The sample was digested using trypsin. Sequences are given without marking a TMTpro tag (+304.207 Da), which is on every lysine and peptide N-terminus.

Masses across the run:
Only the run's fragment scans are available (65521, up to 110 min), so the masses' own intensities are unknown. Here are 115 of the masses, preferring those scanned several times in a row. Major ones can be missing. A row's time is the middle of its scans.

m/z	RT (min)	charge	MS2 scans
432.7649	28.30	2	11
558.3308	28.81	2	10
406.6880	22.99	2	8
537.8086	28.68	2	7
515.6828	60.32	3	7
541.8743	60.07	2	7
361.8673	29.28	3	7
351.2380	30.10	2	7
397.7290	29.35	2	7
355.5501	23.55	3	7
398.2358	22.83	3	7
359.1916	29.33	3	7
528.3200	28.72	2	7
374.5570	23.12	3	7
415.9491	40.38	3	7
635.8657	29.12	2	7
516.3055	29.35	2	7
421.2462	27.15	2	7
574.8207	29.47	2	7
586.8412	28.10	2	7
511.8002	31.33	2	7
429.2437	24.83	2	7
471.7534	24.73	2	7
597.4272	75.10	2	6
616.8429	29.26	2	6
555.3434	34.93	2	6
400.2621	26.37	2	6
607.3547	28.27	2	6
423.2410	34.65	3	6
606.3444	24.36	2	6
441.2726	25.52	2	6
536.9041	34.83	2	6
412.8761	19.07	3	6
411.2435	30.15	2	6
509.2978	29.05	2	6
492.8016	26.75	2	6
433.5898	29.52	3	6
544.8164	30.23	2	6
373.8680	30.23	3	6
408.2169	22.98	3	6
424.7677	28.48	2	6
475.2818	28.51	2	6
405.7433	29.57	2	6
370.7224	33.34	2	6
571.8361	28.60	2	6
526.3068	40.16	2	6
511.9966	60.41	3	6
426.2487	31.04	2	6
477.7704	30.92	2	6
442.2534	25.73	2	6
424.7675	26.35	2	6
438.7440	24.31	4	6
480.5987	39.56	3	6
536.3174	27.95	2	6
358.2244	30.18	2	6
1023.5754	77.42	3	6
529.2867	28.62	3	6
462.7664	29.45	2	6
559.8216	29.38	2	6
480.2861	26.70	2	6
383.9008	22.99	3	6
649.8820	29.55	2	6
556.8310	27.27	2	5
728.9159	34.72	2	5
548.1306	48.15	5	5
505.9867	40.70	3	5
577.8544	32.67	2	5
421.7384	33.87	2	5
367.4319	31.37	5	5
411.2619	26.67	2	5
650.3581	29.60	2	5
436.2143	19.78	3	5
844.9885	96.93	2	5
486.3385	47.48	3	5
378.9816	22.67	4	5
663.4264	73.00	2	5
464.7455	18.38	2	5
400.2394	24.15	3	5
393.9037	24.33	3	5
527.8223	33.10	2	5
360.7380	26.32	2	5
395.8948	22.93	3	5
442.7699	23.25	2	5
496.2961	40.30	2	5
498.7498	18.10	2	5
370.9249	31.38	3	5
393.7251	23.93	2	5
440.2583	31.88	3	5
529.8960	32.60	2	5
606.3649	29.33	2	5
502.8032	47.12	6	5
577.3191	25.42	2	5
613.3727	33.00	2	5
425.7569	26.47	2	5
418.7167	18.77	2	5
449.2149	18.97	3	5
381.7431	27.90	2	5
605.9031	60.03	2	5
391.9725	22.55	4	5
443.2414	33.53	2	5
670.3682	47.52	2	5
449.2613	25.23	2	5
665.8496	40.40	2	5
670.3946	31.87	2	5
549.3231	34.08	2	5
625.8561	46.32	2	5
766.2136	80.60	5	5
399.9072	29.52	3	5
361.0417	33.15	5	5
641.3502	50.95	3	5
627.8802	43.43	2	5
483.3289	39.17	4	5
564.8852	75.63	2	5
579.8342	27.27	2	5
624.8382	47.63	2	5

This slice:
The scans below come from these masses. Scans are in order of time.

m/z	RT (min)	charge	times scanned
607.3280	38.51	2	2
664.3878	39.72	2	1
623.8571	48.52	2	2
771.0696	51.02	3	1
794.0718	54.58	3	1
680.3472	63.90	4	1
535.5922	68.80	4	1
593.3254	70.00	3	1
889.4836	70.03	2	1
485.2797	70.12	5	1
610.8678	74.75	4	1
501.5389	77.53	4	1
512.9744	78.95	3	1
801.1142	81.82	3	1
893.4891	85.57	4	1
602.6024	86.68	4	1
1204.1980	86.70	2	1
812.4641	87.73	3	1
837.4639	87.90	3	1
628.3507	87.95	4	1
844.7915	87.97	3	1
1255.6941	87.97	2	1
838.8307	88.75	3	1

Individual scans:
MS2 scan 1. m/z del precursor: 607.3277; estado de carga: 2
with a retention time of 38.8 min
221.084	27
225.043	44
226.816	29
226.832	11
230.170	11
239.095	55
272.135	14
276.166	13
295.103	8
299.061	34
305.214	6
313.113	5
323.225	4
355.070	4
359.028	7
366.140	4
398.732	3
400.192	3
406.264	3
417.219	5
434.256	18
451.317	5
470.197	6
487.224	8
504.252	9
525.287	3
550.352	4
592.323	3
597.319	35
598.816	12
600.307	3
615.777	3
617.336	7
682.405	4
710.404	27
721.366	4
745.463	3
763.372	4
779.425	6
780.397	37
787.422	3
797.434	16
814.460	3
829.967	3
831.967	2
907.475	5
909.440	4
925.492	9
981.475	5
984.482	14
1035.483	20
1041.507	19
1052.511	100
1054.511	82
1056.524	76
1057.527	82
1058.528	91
Likeliest peptide: EYLSQNR
Probability: 0.99
Peak identities: {"y3 +QNR": 417.22, "y4 +S": 504.25, "y5 +L": 617.34, "y6 +Y": 780.40, "b1 +E": 434.26, "b2 +Y": 597.32, "b3 +L": 710.40, "b4 +S": 797.43, "b5 +Q": 925.49, "y2-NH3": 272.14, "y3-NH3": 400.19, "y4-NH3": 487.22, "y5-NH3": 600.31, "y6-NH3": 763.37, "b4-H2O": 779.43, "b5-H2O": 907.48, "a1": 406.26, "a3": 682.41, "prec-NH3^2": 598.82, "whole tag": 305.21}

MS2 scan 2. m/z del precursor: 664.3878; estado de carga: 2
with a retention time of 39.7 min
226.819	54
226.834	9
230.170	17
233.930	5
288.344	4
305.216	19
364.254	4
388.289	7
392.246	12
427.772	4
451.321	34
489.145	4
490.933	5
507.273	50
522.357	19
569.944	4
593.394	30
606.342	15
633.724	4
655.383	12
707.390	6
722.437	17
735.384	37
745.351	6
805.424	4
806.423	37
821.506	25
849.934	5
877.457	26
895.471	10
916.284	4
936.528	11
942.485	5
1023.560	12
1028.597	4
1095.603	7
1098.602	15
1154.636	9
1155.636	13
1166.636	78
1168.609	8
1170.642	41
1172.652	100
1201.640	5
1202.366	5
Likeliest peptide: SDIDAAK
Probability: 0.25
Alternatives: SIDDAAK 0.20
Peak identities, assuming the first: {"y1 +K": 451.32, "y2 +A": 522.36, "y3 +A": 593.39, "y5 +ID": 821.51, "y6 +D": 936.53, "b1 +S": 392.25, "b2 +D": 507.27, "b4 +ID": 735.38, "b5 +A": 806.42, "b6 +A": 877.46, "a1": 364.25, "a4": 707.39, "prec-H2O^2": 655.38, "whole tag": 305.22}

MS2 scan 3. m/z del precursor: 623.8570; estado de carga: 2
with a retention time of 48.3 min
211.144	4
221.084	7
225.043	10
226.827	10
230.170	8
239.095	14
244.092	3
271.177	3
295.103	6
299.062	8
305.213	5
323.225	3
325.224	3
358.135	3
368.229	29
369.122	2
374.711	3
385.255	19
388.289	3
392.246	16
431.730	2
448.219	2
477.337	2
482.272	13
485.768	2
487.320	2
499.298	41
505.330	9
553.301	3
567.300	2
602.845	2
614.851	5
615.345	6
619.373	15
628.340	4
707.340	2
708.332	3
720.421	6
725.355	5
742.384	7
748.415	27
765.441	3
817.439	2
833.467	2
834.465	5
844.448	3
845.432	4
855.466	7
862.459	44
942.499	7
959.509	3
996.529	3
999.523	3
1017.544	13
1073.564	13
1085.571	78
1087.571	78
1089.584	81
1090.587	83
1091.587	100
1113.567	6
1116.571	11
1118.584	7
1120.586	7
Likeliest peptide: SINENPLR
Probability: 0.99
Peak identities: {"y3 +PLR": 385.26, "y4 +N": 499.30, "y5 +E": 628.34, "y6 +N": 742.38, "y7 +I": 855.47, "b1 +S": 392.25, "b2 +I": 505.33, "b3 +N": 619.37, "b4 +E": 748.42, "b5 +N": 862.46, "b6 +P": 959.51, "y2-NH3": 271.18, "y3-NH3": 368.23, "y4-NH3": 482.27, "y6-NH3": 725.36, "b2-H2O": 487.32, "b5-H2O": 844.45, "b5-NH3": 845.43, "a2": 477.34, "a4": 720.42, "a5": 834.47, "prec-H2O^2": 614.85, "prec-NH3^2": 615.35, "int. NEN": 358.14, "whole tag": 305.21}

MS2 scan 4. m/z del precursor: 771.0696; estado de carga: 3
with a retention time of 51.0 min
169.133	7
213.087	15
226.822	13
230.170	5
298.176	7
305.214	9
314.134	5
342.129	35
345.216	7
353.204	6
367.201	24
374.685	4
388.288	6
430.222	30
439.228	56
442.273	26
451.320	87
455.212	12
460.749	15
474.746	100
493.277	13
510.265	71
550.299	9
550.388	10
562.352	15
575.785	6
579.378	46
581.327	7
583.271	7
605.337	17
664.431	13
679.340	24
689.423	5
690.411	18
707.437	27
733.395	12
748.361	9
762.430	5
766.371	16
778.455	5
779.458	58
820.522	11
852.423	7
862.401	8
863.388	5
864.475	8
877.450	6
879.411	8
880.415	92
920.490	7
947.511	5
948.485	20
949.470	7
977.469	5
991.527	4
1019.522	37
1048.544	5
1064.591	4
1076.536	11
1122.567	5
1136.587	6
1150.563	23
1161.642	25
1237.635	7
Likeliest peptide: HYQSGAAMPDELQQK
Probability: 0.99
Peak identities: {"y1 +K": 451.32, "y2 +Q": 579.38, "y3 +Q": 707.44, "y4 +L": 820.52, "y6 +DE": 1064.59, "y7 +P": 1161.64, "y7^2": 581.33, "b1 +H": 442.27, "b2 +Y": 605.34, "b3 +Q": 733.40, "b3^2": 367.20, "b5 +SG": 877.45, "b5^2": 439.23, "b6 +A": 948.49, "b6^2": 474.75, "b7 +A": 1019.52, "b7^2": 510.27, "b8 +M": 1150.56, "b8^2": 575.79, "y2-NH3": 562.35, "y3-H2O": 689.42, "y3-NH3": 690.41, "b5-H2O^2": 430.22, "a6": 920.49, "a7": 991.53, "a8": 1122.57, "int. PD": 213.09, "int. PDE": 342.13, "int. PDEL": 455.21, "int. PDELQ": 583.27, "whole tag": 305.21}

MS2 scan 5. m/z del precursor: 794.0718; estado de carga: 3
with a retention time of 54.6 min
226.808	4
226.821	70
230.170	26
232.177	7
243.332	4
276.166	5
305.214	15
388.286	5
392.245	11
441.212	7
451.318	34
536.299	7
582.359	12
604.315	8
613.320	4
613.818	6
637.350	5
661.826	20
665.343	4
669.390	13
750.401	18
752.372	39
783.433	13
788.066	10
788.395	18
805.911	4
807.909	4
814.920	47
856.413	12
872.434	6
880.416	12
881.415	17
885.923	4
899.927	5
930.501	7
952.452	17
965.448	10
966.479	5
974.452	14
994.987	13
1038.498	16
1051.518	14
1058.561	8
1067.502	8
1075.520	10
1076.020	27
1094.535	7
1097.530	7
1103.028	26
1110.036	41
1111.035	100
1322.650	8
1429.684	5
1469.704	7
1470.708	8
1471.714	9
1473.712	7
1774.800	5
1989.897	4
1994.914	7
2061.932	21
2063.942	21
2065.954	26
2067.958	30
Likeliest peptide: SGSTDQ[Deamidated]AVRDQFNSMK
Probability: 0.99
Peak identities: {"y1 +K": 451.32, "y2 +M": 582.36, "y3 +S": 669.39, "y4 +N": 783.43, "y5 +F": 930.50, "y6 +Q": 1058.56, "y8^2 +RD": 665.34, "y10^2 +AV": 750.40, "y11^2 +Q[Deamidated]": 814.92, "y12^2 +D": 872.43, "y14^2 +ST": 966.48, "y15^2 +G": 994.99, "b1 +S": 392.25, "b3 +GS": 536.30, "b4 +T": 637.35, "b5 +D": 752.37, "b6 +Q[Deamidated]": 881.42, "b7 +A": 952.45, "b8 +V": 1051.52, "b9^2 +R": 604.32, "b10 +D": 1322.65, "b10^2": 661.83, "b13^2 +QFN": 856.41, "b14^2 +S": 899.93, "b15^2 +M": 965.45, "y11-H2O^2": 805.91, "prec-H2O^3": 788.07, "prec-NH3^3": 788.40, "whole tag": 305.21}

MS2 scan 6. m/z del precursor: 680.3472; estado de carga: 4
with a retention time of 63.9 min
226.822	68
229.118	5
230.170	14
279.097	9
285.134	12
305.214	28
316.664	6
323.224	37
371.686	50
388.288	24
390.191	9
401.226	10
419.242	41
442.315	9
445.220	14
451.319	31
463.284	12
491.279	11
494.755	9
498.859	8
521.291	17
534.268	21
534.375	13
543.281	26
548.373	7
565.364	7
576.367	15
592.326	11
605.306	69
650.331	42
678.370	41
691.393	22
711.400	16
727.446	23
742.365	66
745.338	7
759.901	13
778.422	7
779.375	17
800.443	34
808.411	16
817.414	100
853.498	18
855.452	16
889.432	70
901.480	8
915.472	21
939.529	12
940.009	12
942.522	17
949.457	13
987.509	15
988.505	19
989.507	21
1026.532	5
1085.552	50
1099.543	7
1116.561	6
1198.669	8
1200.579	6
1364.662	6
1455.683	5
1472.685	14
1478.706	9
Likeliest peptide: DTEEGSKYDPVFHADIMR
Probability: 0.99
Peak identities: {"y3 +IMR": 419.24, "y4 +D": 534.27, "y5 +A": 605.31, "y6 +H": 742.37, "y6^2": 371.69, "y7 +F": 889.43, "y7^2": 445.22, "y8 +V": 988.51, "y8^2": 494.76, "y9 +P": 1085.55, "y9^2": 543.28, "y10 +D": 1200.58, "y16^2": 1099.54, "b2 +DT": 521.29, "b3 +E": 650.33, "b4 +E": 779.38, "b7^2 +GSK": 678.37, "b8^2 +Y": 759.90, "b9^2 +D": 817.41, "b11^2 +PV": 915.47, "b9-H2O^2": 808.41, "int. DI": 229.12, "int. YD": 279.10, "int. FH": 285.13, "int. KYD": 711.40, "whole tag": 305.21, "y8+i": 989.51}

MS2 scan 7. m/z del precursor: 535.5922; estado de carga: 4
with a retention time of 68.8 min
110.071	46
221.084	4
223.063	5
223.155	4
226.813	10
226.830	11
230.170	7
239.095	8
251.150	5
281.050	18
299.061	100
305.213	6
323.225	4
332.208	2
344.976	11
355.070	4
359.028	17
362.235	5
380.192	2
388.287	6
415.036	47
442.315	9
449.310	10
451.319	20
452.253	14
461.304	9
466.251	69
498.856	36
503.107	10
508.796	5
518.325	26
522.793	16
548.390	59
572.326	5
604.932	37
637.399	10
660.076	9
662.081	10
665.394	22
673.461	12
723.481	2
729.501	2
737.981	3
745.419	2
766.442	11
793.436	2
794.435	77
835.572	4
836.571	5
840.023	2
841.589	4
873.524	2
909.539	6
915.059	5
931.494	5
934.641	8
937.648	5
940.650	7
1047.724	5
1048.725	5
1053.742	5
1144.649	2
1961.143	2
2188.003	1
Likeliest peptide: GVGFEHLVLKK
Probability: 0.99
Peak identities: {"y1 +K": 451.32, "y2^2 +K": 442.32, "y3^2 +L": 498.86, "y4^2 +V": 548.39, "y5^2 +L": 604.93, "y6^2 +H": 673.46, "y6^3": 449.31, "y7^2 +E": 737.98, "y9^2 +GF": 840.02, "b1 +G": 362.24, "b2 +V": 461.30, "b3 +G": 518.33, "b4 +F": 665.39, "b5 +E": 794.44, "b6 +H": 931.49, "b6^2": 466.25, "b7^2 +L": 522.79, "b8^2 +V": 572.33, "a4": 637.40, "a5": 766.44, "int. HL-CO": 223.16, "int. HL": 251.15, "int. EHL": 380.19, "imm H": 110.07, "whole tag": 305.21}

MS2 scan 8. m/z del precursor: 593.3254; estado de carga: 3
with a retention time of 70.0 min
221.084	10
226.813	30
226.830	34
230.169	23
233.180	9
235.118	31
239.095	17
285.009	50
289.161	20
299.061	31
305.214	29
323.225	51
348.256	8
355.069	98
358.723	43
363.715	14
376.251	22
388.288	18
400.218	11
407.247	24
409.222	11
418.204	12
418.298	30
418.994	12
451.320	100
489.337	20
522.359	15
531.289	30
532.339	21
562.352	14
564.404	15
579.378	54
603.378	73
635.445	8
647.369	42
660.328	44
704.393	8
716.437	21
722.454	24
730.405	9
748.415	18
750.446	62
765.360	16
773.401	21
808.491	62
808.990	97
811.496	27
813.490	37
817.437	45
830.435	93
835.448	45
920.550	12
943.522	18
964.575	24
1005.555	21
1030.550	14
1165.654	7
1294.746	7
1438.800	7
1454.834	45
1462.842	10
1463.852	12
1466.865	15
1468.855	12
Likeliest peptide: LNDTSIGIELENR
Probability: 0.99
Peak identities: {"y2 +NR": 289.16, "y3 +E": 418.20, "y4 +L": 531.29, "y5 +E": 660.33, "y7 +GI": 830.44, "y8 +I": 943.52, "y9 +S": 1030.55, "b1 +L": 418.30, "b2 +N": 532.34, "b3 +D": 647.37, "b4 +T": 748.42, "b5 +S": 835.45, "b7 +IG": 1005.56, "b4-H2O": 730.41, "b5-H2O": 817.44, "whole tag": 305.21}
Looks chimeric with: ALNFLTPHQK (3+), giving y1 451.32, b2 489.34, y2 579.38, b3 603.38, y3 716.44, b4 750.45, y4 813.49, b6 964.58

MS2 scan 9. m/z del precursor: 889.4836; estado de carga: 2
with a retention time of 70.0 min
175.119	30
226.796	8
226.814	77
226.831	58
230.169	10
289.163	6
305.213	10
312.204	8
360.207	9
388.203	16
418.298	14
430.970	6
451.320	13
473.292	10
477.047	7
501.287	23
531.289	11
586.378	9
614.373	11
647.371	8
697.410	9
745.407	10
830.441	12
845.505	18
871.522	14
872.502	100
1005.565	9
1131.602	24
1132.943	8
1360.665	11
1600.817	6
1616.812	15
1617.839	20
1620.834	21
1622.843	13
The same neutral mass as scan 8, at another charge and at about the same time. The peaks in common include scan 8's b1, b3, b7, y2, y4 and y7.
Likeliest peptide: LNDTSIGIELENR
Probability: 0.99
Peak identities: {"y1 +R": 175.12, "y2 +N": 289.16, "y4 +LE": 531.29, "y7 +GIE": 830.44, "y10 +TSI": 1131.60, "y12 +ND": 1360.67, "b1 +L": 418.30, "b3 +ND": 647.37, "b7": 1005.57, "whole tag": 305.21}

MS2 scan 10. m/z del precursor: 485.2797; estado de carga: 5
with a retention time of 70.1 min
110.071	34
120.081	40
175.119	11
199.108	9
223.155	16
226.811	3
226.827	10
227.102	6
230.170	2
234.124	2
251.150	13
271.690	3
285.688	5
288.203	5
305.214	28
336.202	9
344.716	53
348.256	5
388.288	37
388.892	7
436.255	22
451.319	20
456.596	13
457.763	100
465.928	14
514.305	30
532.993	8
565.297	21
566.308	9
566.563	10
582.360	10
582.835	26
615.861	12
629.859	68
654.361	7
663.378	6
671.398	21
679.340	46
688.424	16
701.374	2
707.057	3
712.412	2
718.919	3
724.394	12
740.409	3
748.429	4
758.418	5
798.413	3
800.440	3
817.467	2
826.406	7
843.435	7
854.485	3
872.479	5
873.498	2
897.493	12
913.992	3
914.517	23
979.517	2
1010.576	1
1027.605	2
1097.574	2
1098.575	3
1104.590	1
Likeliest peptide: MENFKHLPEPFRIR
Probability: 0.99
Peak identities: {"y1 +R": 175.12, "y2 +I": 288.20, "y5 +PFR": 688.42, "y5^2": 344.72, "y6 +E": 817.47, "y7 +P": 914.52, "y7^2": 457.76, "y8 +L": 1027.61, "y8^2": 514.31, "y9^2 +H": 582.84, "y9^3": 388.89, "y10^3 +K": 532.99, "b1 +M": 436.26, "b2 +E": 565.30, "b3 +N": 679.34, "b4 +F": 826.41, "b5^2 +K": 629.86, "b6^3 +H": 465.93, "y5-NH3": 671.40, "y5-NH3^2": 336.20, "y6-NH3": 800.44, "y7-NH3": 897.49, "y8-NH3": 1010.58, "a4": 798.41, "int. PE-CO": 199.11, "int. HL-CO": 223.16, "int. PE": 227.10, "int. HL": 251.15, "int. PEPFRI": 740.41, "imm H": 110.07, "imm F": 120.08, "whole tag": 305.21}

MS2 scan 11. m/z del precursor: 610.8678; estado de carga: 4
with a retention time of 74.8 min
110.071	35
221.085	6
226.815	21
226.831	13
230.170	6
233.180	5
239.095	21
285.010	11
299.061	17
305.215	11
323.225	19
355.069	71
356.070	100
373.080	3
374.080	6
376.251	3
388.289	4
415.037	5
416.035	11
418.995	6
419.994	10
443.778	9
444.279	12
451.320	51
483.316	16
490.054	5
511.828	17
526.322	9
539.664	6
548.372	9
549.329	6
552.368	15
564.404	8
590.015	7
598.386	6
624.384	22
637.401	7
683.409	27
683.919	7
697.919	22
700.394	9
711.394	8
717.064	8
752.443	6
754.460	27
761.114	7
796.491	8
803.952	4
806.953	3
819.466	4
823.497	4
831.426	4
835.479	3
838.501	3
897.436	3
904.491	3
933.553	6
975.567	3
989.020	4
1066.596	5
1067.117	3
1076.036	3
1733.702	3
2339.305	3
Likeliest peptide: DLKGPQFLHIMTK
Probability: 0.99
Peak identities: {"y1 +K": 451.32, "y2 +T": 552.37, "y3 +M": 683.41, "y4 +I": 796.49, "y5 +H": 933.55, "b3^2 +DLK": 483.32, "b4^2 +G": 511.83, "b6^2 +PQ": 624.38, "b7^2 +F": 697.92, "b8^2 +L": 754.46, "imm H": 110.07, "whole tag": 305.22}

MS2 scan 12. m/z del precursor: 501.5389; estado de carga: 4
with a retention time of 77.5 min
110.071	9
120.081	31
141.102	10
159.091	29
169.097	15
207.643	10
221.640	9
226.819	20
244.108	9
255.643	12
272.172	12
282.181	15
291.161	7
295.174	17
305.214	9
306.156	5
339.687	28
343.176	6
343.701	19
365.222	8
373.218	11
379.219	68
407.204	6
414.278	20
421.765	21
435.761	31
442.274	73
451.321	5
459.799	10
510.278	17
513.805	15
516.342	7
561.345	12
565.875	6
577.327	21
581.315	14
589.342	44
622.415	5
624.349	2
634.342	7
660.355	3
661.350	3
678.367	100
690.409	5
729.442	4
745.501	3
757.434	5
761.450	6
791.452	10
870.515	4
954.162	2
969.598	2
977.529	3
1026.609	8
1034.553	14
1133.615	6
Likeliest peptide: HFPALVGWLPAHTPR
Probability: 0.99
Peak identities: {"y2 +PR": 272.17, "y3 +T": 373.22, "y4 +H": 510.28, "y4^2": 255.64, "y5 +A": 581.32, "y5^2": 291.16, "y6 +P": 678.37, "y6^2": 339.69, "y7 +L": 791.45, "y8 +W": 977.53, "y9 +G": 1034.55, "y10 +V": 1133.62, "b1 +H": 442.27, "b1^2": 221.64, "b2 +F": 589.34, "b2^2": 295.17, "b3^2 +P": 343.70, "b4 +A": 757.43, "b4^2": 379.22, "b5 +L": 870.52, "b5^2": 435.76, "b7 +VG": 1026.61, "b7^2": 513.81, "y6-H2O": 660.36, "a1": 414.28, "a2": 561.35, "int. PA-CO": 141.10, "int. PA": 169.10, "int. GW": 244.11, "int. PAL": 282.18, "int. PAH": 306.16, "int. VGW": 343.18, "int. PAHT": 407.20, "int. PALVGW": 624.35, "imm H": 110.07, "imm F": 120.08, "imm W": 159.09, "whole tag": 305.21}

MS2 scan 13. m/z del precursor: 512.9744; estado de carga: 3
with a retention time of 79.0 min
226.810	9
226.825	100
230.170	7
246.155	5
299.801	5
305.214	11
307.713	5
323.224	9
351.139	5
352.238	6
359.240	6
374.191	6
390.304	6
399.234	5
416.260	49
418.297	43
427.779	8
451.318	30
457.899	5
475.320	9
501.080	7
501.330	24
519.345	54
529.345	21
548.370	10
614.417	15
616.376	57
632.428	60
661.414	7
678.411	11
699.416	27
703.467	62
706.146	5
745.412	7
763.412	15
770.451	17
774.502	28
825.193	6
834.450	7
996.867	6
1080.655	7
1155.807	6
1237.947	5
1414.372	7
Likeliest peptide: LTLAAM[Oxidation]SLGIAR
Probability: 0.99
Peak identities: {"y2 +AR": 246.16, "y3 +I": 359.24, "y4 +G": 416.26, "y5 +L": 529.35, "y6 +S": 616.38, "y7 +M[Oxidation]": 763.41, "y8 +A": 834.45, "b1 +L": 418.30, "b2 +T": 519.35, "b3 +L": 632.43, "b4 +A": 703.47, "b5 +A": 774.50, "y4-NH3": 399.23, "y7-CH4SO": 699.42, "y8-CH4SO": 770.45, "b2-H2O": 501.33, "b3-H2O": 614.42, "a1": 390.30, "whole tag": 305.21}

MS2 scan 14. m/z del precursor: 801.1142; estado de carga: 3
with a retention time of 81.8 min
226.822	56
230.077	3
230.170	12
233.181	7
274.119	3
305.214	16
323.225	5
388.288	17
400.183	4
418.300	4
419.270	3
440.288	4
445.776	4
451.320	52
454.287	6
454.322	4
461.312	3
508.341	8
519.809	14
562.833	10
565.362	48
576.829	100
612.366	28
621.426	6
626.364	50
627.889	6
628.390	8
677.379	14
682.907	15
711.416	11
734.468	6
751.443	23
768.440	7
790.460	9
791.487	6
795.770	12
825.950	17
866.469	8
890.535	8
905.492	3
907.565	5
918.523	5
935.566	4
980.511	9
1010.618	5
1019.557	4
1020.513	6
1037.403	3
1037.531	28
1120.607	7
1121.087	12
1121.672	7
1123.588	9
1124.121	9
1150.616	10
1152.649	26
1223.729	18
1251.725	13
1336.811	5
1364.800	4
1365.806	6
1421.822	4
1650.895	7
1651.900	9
Likeliest peptide: RVLYAMNVLGNDWNK
Probability: 0.99
Peak identities: {"y1 +K": 451.32, "y2 +N": 565.36, "y3 +W": 751.44, "y4 +D": 866.47, "y5 +N": 980.51, "y6 +G": 1037.53, "y7 +L": 1150.62, "b1 +R": 461.31, "b5": 907.57, "b5^2": 454.29, "b6^2 +M": 519.81, "b7 +N": 1152.65, "b7^2": 576.83, "b8 +V": 1251.73, "b8^2": 626.36, "b9 +L": 1364.80, "b9^2": 682.91, "b10 +G": 1421.82, "b10^2": 711.42, "b11^2 +N": 768.44, "b12 +D": 1650.90, "b12^2": 825.95, "y6-NH3": 1020.51, "b5-NH3": 890.54, "b5-NH3^2": 445.78, "a8": 1223.73, "a9": 1336.81, "int. ND": 230.08, "int. LGND": 400.18, "whole tag": 305.21, "b9+i": 1365.81, "b12+i": 1651.90}

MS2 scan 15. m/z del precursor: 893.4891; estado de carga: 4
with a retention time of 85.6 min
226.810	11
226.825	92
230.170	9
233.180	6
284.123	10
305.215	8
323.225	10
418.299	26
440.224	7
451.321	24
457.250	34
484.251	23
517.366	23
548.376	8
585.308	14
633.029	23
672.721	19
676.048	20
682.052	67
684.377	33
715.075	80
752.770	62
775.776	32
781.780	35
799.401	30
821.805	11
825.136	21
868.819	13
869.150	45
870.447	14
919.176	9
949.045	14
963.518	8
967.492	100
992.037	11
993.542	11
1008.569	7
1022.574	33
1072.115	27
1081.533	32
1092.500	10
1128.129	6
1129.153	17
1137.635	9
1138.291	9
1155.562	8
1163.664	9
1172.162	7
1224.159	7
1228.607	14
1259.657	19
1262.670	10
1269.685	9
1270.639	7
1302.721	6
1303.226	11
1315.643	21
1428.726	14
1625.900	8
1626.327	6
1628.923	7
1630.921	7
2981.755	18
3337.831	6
Likeliest peptide: AVRTEGKQSPFSFVLSFNPADVQPNAR
Probability: 0.90
Peak identities: {"y4": 457.25, "y5 +Q": 585.31, "y6 +V": 684.38, "y7 +D": 799.40, "y8 +A": 870.45, "y9 +P": 967.49, "y9^2": 484.25, "y10 +N": 1081.53, "y11 +F": 1228.61, "y12 +S": 1315.64, "y13 +L": 1428.73, "b12^2": 949.05, "b12^3": 633.03, "b13^2 +F": 1022.57, "b13^3": 682.05, "b14^2 +V": 1072.12, "b14^3": 715.08, "b15^3 +L": 752.77, "b16^2 +S": 1172.16, "b16^3": 781.78, "b18^2 +FN": 1302.72, "b18^3": 868.82, "y4-NH3": 440.22, "b16-NH3^2": 1163.66, "int. PAD": 284.12, "whole tag": 305.22, "b18^2+i": 1303.23}

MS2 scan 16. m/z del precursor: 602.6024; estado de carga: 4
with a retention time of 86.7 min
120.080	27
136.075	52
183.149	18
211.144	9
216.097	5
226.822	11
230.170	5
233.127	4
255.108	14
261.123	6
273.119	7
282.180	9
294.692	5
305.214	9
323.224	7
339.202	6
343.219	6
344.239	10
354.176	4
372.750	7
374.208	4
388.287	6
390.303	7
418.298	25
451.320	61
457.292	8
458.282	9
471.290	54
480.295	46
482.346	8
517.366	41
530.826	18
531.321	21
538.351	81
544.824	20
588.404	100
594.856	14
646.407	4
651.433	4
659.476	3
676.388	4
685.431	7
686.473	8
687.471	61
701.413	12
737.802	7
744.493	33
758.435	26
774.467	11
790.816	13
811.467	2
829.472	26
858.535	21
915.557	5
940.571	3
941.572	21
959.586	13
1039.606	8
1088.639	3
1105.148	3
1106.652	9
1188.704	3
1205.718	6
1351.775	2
Likeliest peptide: LVAVGNTFVYPIAGYSK
Probability: 0.99
Peak identities: {"y1 +K": 451.32, "y2 +S": 538.35, "y3 +Y": 701.41, "y4 +G": 758.44, "y5 +A": 829.47, "y7 +PI": 1039.61, "b1 +L": 418.30, "b2 +V": 517.37, "b3 +A": 588.40, "b4 +V": 687.47, "b5 +G": 744.49, "b6 +N": 858.54, "b7 +T": 959.59, "b8 +F": 1106.65, "b9 +V": 1205.72, "y5-H2O": 811.47, "b7-H2O": 941.57, "b8-H2O": 1088.64, "a1": 390.30, "a4": 659.48, "int. PI-CO": 183.15, "int. PI": 211.14, "int. NT": 216.10, "int. YP-CO": 233.13, "int. GNT-H2O": 255.11, "int. YP": 261.12, "int. GNT": 273.12, "int. PIA": 282.18, "int. PIAG": 339.20, "int. YPI": 374.21, "imm F": 120.08, "imm Y": 136.08, "whole tag": 305.21}

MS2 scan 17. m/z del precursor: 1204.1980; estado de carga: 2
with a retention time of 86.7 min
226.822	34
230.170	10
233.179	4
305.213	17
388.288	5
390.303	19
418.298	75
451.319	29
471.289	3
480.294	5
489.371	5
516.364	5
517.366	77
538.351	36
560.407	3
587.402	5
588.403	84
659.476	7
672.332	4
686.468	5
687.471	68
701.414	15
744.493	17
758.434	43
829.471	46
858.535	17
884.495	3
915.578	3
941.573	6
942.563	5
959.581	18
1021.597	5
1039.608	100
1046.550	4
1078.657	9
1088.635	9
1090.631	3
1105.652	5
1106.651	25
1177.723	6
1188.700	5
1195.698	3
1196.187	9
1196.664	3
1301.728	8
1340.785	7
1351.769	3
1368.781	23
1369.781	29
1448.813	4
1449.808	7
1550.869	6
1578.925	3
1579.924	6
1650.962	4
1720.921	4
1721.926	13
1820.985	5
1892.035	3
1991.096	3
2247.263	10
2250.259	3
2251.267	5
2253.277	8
The same neutral mass as scan 16, at another charge and at about the same time. Shared peaks include that scan's b7, b8, y1, y2, y3, y4, y5 and y7.
Likeliest peptide: LVAVGNTFVYPIAGYSK
Probability: 0.99
Peak identities: {"y1 +K": 451.32, "y2 +S": 538.35, "y3 +Y": 701.41, "y4 +G": 758.43, "y5 +A": 829.47, "y6 +I": 942.56, "y7 +P": 1039.61, "y9 +VY": 1301.73, "y10 +F": 1448.81, "y13 +GNT": 1720.92, "b1 +L": 418.30, "b2 +V": 517.37, "b3 +A": 588.40, "b4 +V": 687.47, "b5 +G": 744.49, "b6 +N": 858.54, "b7 +T": 959.58, "b8 +F": 1106.65, "b10 +VY": 1368.78, "b12 +PI": 1578.93, "y7-H2O": 1021.60, "b7-H2O": 941.57, "b8-H2O": 1088.64, "b9-NH3": 1188.70, "a1": 390.30, "a2": 489.37, "a3": 560.41, "a4": 659.48, "a8": 1078.66, "a10": 1340.79, "whole tag": 305.21, "b10+i": 1369.78, "y10+i": 1449.81}

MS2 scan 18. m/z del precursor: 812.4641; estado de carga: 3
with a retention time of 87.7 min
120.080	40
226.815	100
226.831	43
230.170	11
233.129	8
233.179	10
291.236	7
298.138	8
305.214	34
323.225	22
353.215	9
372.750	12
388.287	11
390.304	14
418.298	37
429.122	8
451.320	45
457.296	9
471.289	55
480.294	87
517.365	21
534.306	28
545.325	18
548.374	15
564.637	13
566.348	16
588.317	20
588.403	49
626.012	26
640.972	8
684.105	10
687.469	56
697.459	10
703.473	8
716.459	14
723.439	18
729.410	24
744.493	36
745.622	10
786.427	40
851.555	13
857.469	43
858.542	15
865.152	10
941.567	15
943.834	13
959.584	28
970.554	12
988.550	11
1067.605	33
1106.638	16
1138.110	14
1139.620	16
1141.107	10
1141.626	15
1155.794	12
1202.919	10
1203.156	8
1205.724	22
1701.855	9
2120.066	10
Against scan 17, this peptide measures about 27.99 Da heavier. Recurring here: that scan's b1, b2, b3, b4, b5, b6, b7 and y1. Moved by the same mass: that scan's y2 to 566.35, y3 to 729.41, y4 to 786.43, y5 to 857.47, y6 to 970.55.
Likeliest peptide: LVAVGNTFVYPIAGYS[Formyl]K
Probability: 0.90
Peak identities: {"y1 +K": 451.32, "y2 +S[Formyl]": 566.35, "y3 +Y": 729.41, "y4 +G": 786.43, "y5 +A": 857.47, "y6 +I": 970.55, "y7 +P": 1067.61, "y7^2": 534.31, "b1 +L": 418.30, "b2 +V": 517.37, "b3 +A": 588.40, "b4 +V": 687.47, "b5 +G": 744.49, "b6 +N": 858.54, "b7 +T": 959.58, "b9 +FV": 1205.72, "b7-H2O": 941.57, "a1": 390.30, "imm F": 120.08, "whole tag": 305.21}

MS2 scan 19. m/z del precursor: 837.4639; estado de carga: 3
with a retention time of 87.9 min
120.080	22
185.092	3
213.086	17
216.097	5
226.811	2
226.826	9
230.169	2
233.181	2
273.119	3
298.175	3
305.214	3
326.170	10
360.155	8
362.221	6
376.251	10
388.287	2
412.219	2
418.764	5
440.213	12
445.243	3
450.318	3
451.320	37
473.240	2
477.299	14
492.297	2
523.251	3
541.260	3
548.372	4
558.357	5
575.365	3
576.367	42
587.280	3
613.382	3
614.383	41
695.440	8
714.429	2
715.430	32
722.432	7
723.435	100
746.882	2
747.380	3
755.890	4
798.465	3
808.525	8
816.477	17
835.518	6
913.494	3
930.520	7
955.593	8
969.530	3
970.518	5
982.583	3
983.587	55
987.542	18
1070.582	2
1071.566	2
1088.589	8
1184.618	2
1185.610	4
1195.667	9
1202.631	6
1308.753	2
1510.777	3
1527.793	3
Likeliest peptide: ATVFIFPDLNTGNTTYK
Probability: 0.99
Peak identities: {"y1 +K": 451.32, "y2 +Y": 614.38, "y3 +T": 715.43, "y4 +T": 816.48, "y5 +N": 930.52, "y6 +G": 987.54, "y7 +T": 1088.59, "y8 +N": 1202.63, "y11 +PDL": 1527.79, "b1 +A": 376.25, "b2 +T": 477.30, "b3 +V": 576.37, "b4 +F": 723.44, "b6 +IF": 983.59, "b8 +PD": 1195.67, "b9 +L": 1308.75, "y4-H2O": 798.47, "y5-NH3": 913.49, "y6-H2O": 969.53, "y6-NH3": 970.52, "y7-H2O": 1070.58, "y7-NH3": 1071.57, "y8-H2O": 1184.62, "y8-NH3": 1185.61, "y11-NH3": 1510.78, "y11-NH3^2": 755.89, "b3-H2O": 558.36, "a3": 548.37, "a4": 695.44, "a6": 955.59, "int. PD-CO": 185.09, "int. PD": 213.09, "int. NT": 216.10, "int. NTG": 273.12, "int. PDL": 326.17, "int. FPD": 360.16, "int. PDLN": 440.21, "int. IFPD": 473.24, "int. PDLNT": 541.26, "imm F": 120.08, "whole tag": 305.21}

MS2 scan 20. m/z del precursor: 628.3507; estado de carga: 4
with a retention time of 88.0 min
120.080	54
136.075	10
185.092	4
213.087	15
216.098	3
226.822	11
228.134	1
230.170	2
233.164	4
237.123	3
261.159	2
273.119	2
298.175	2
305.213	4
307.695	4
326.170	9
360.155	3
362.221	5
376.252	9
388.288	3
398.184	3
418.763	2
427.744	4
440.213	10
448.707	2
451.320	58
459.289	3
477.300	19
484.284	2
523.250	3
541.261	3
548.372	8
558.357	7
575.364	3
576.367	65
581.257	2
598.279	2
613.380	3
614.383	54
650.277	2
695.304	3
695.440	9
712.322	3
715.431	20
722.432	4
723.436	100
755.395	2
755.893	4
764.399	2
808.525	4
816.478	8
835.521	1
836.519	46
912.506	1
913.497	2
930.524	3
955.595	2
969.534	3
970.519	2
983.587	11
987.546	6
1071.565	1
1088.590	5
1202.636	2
The same neutral mass as scan 19, in a different charge state and at about the same time. The peaks in common include scan 19's y1, y2, y3, y4, y5, y6, y7 and y8.
Likeliest peptide: ATVFIFPDLNTGNTTYK
Probability: 0.99
Peak identities: {"y1 +K": 451.32, "y2 +Y": 614.38, "y2^2": 307.70, "y3 +T": 715.43, "y4 +T": 816.48, "y5 +N": 930.52, "y6 +G": 987.55, "y7 +T": 1088.59, "y8 +N": 1202.64, "y11^2 +PDL": 764.40, "b1 +A": 376.25, "b2 +T": 477.30, "b3 +V": 576.37, "b4 +F": 723.44, "b5 +I": 836.52, "b6 +F": 983.59, "y5-H2O": 912.51, "y5-NH3": 913.50, "y6-H2O": 969.53, "y6-NH3": 970.52, "y7-NH3": 1071.57, "y11-H2O^2": 755.40, "y11-NH3^2": 755.89, "b2-H2O": 459.29, "b3-H2O": 558.36, "a3": 548.37, "a4": 695.44, "a5": 808.53, "a6": 955.60, "int. PD-CO": 185.09, "int. PD": 213.09, "int. NT": 216.10, "int. LN": 228.13, "int. FI-CO": 233.16, "int. FI": 261.16, "int. NTG": 273.12, "int. PDL": 326.17, "int. FPD": 360.16, "int. PDLN": 440.21, "int. PDLNT": 541.26, "int. PDLNTG": 598.28, "imm F": 120.08, "imm Y": 136.08, "whole tag": 305.21}

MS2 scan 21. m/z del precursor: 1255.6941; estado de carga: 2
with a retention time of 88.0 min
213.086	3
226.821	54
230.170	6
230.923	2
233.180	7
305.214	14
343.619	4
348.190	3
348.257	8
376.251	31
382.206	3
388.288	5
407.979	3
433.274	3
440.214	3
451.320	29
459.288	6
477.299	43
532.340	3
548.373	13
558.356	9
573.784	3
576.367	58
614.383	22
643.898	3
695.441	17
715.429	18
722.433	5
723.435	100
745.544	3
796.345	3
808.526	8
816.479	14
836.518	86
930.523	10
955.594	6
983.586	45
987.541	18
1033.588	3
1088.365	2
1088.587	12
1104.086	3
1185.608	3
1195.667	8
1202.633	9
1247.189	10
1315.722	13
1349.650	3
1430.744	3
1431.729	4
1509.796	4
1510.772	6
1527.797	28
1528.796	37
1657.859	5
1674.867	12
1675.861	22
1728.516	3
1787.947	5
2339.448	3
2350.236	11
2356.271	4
Same neutral mass as scan 20, at another charge and at about the same time. The peaks in common include scan 20's y1, y2, y3, y4, y5, y6, y7 and y8.
Likeliest peptide: ATVFIFPDLNTGNTTYK
Probability: 0.99
Peak identities: {"y1 +K": 451.32, "y2 +Y": 614.38, "y3 +T": 715.43, "y4 +T": 816.48, "y5 +N": 930.52, "y6 +G": 987.54, "y7 +T": 1088.59, "y8 +N": 1202.63, "y9 +L": 1315.72, "y10 +D": 1430.74, "y11 +P": 1527.80, "y12 +F": 1674.87, "y13 +I": 1787.95, "b1 +A": 376.25, "b2 +T": 477.30, "b3 +V": 576.37, "b4 +F": 723.44, "b5 +I": 836.52, "b6 +F": 983.59, "b8 +PD": 1195.67, "y8-NH3": 1185.61, "y11-H2O": 1509.80, "y11-NH3": 1510.77, "b2-H2O": 459.29, "b3-H2O": 558.36, "a1": 348.26, "a3": 548.37, "a4": 695.44, "a5": 808.53, "a6": 955.59, "prec-NH3^2": 1247.19, "int. PD": 213.09, "int. TVF": 348.19, "int. PDLN": 440.21, "whole tag": 305.21, "y11+i": 1528.80, "y12+i": 1675.86}

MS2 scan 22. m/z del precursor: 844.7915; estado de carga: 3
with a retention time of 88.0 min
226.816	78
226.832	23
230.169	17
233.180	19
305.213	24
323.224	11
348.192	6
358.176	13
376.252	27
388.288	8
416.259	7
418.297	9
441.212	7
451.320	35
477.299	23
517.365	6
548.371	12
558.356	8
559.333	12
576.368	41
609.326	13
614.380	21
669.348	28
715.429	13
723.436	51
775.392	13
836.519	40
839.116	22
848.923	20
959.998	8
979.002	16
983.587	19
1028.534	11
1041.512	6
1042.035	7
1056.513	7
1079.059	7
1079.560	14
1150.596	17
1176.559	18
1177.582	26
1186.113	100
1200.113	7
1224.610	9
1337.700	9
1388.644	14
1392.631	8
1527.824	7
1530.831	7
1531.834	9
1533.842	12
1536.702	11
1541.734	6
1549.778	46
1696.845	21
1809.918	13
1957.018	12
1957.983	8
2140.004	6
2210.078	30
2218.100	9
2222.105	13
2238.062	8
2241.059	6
Likeliest peptide: not identified

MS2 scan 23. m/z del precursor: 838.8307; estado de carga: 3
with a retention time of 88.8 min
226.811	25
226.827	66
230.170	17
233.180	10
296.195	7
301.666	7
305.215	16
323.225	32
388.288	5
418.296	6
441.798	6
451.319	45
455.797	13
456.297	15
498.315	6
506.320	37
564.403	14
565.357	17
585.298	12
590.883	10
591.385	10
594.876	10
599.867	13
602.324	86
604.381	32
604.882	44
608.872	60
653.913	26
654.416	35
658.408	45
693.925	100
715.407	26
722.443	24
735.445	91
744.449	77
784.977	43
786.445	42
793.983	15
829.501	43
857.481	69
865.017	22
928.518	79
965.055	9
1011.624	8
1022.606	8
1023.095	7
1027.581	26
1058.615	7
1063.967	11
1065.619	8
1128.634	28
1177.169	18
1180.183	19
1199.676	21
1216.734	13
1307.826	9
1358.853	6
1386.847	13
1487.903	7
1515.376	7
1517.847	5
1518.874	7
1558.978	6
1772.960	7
Likeliest peptide: LRPILMTSVATVAAAIPSATAR
Probability: 0.99
Peak identities: {"y6": 602.32, "y6^2": 301.67, "y7 +I": 715.41, "y8 +A": 786.45, "y9 +A": 857.48, "y10 +A": 928.52, "y11 +V": 1027.58, "y12 +T": 1128.63, "y13 +A": 1199.68, "b1 +L": 418.30, "b7^2": 565.36, "b8 +S": 1216.73, "b8^2": 608.87, "b9^2 +V": 658.41, "b10 +A": 1386.85, "b10^2": 693.93, "b11^2 +T": 744.45, "b12^2 +V": 793.98, "b13^2 +A": 829.50, "b14^2 +A": 865.02, "y6-NH3": 585.30, "b6-NH3": 1011.62, "b6-NH3^2": 506.32, "b8-H2O^2": 599.87, "b11-H2O^2": 735.45, "b12-H2O^2": 784.98, "a10": 1358.85, "whole tag": 305.22}

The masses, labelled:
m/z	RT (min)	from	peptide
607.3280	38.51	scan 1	EYLSQNR
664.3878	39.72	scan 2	SDIDAAK (only a guess)
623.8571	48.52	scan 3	SINENPLR
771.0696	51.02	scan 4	HYQSGAAMPDELQQK
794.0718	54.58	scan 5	SGSTDQ[Deamidated]AVRDQFNSMK
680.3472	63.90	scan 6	DTEEGSKYDPVFHADIMR
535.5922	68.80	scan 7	GVGFEHLVLKK
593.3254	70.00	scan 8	LNDTSIGIELENR
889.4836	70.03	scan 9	LNDTSIGIELENR
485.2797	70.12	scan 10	MENFKHLPEPFRIR
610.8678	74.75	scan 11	DLKGPQFLHIMTK
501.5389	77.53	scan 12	HFPALVGWLPAHTPR
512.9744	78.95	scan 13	LTLAAM[Oxidation]SLGIAR
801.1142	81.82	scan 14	RVLYAMNVLGNDWNK
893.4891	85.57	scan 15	AVRTEGKQSPFSFVLSFNPADVQPNAR
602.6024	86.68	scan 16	LVAVGNTFVYPIAGYSK
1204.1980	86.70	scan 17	LVAVGNTFVYPIAGYSK
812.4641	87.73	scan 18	LVAVGNTFVYPIAGYS[Formyl]K
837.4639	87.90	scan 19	ATVFIFPDLNTGNTTYK
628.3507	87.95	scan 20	ATVFIFPDLNTGNTTYK
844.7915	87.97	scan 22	no label
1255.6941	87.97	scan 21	ATVFIFPDLNTGNTTYK
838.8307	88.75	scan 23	LRPILMTSVATVAAAIPSATAR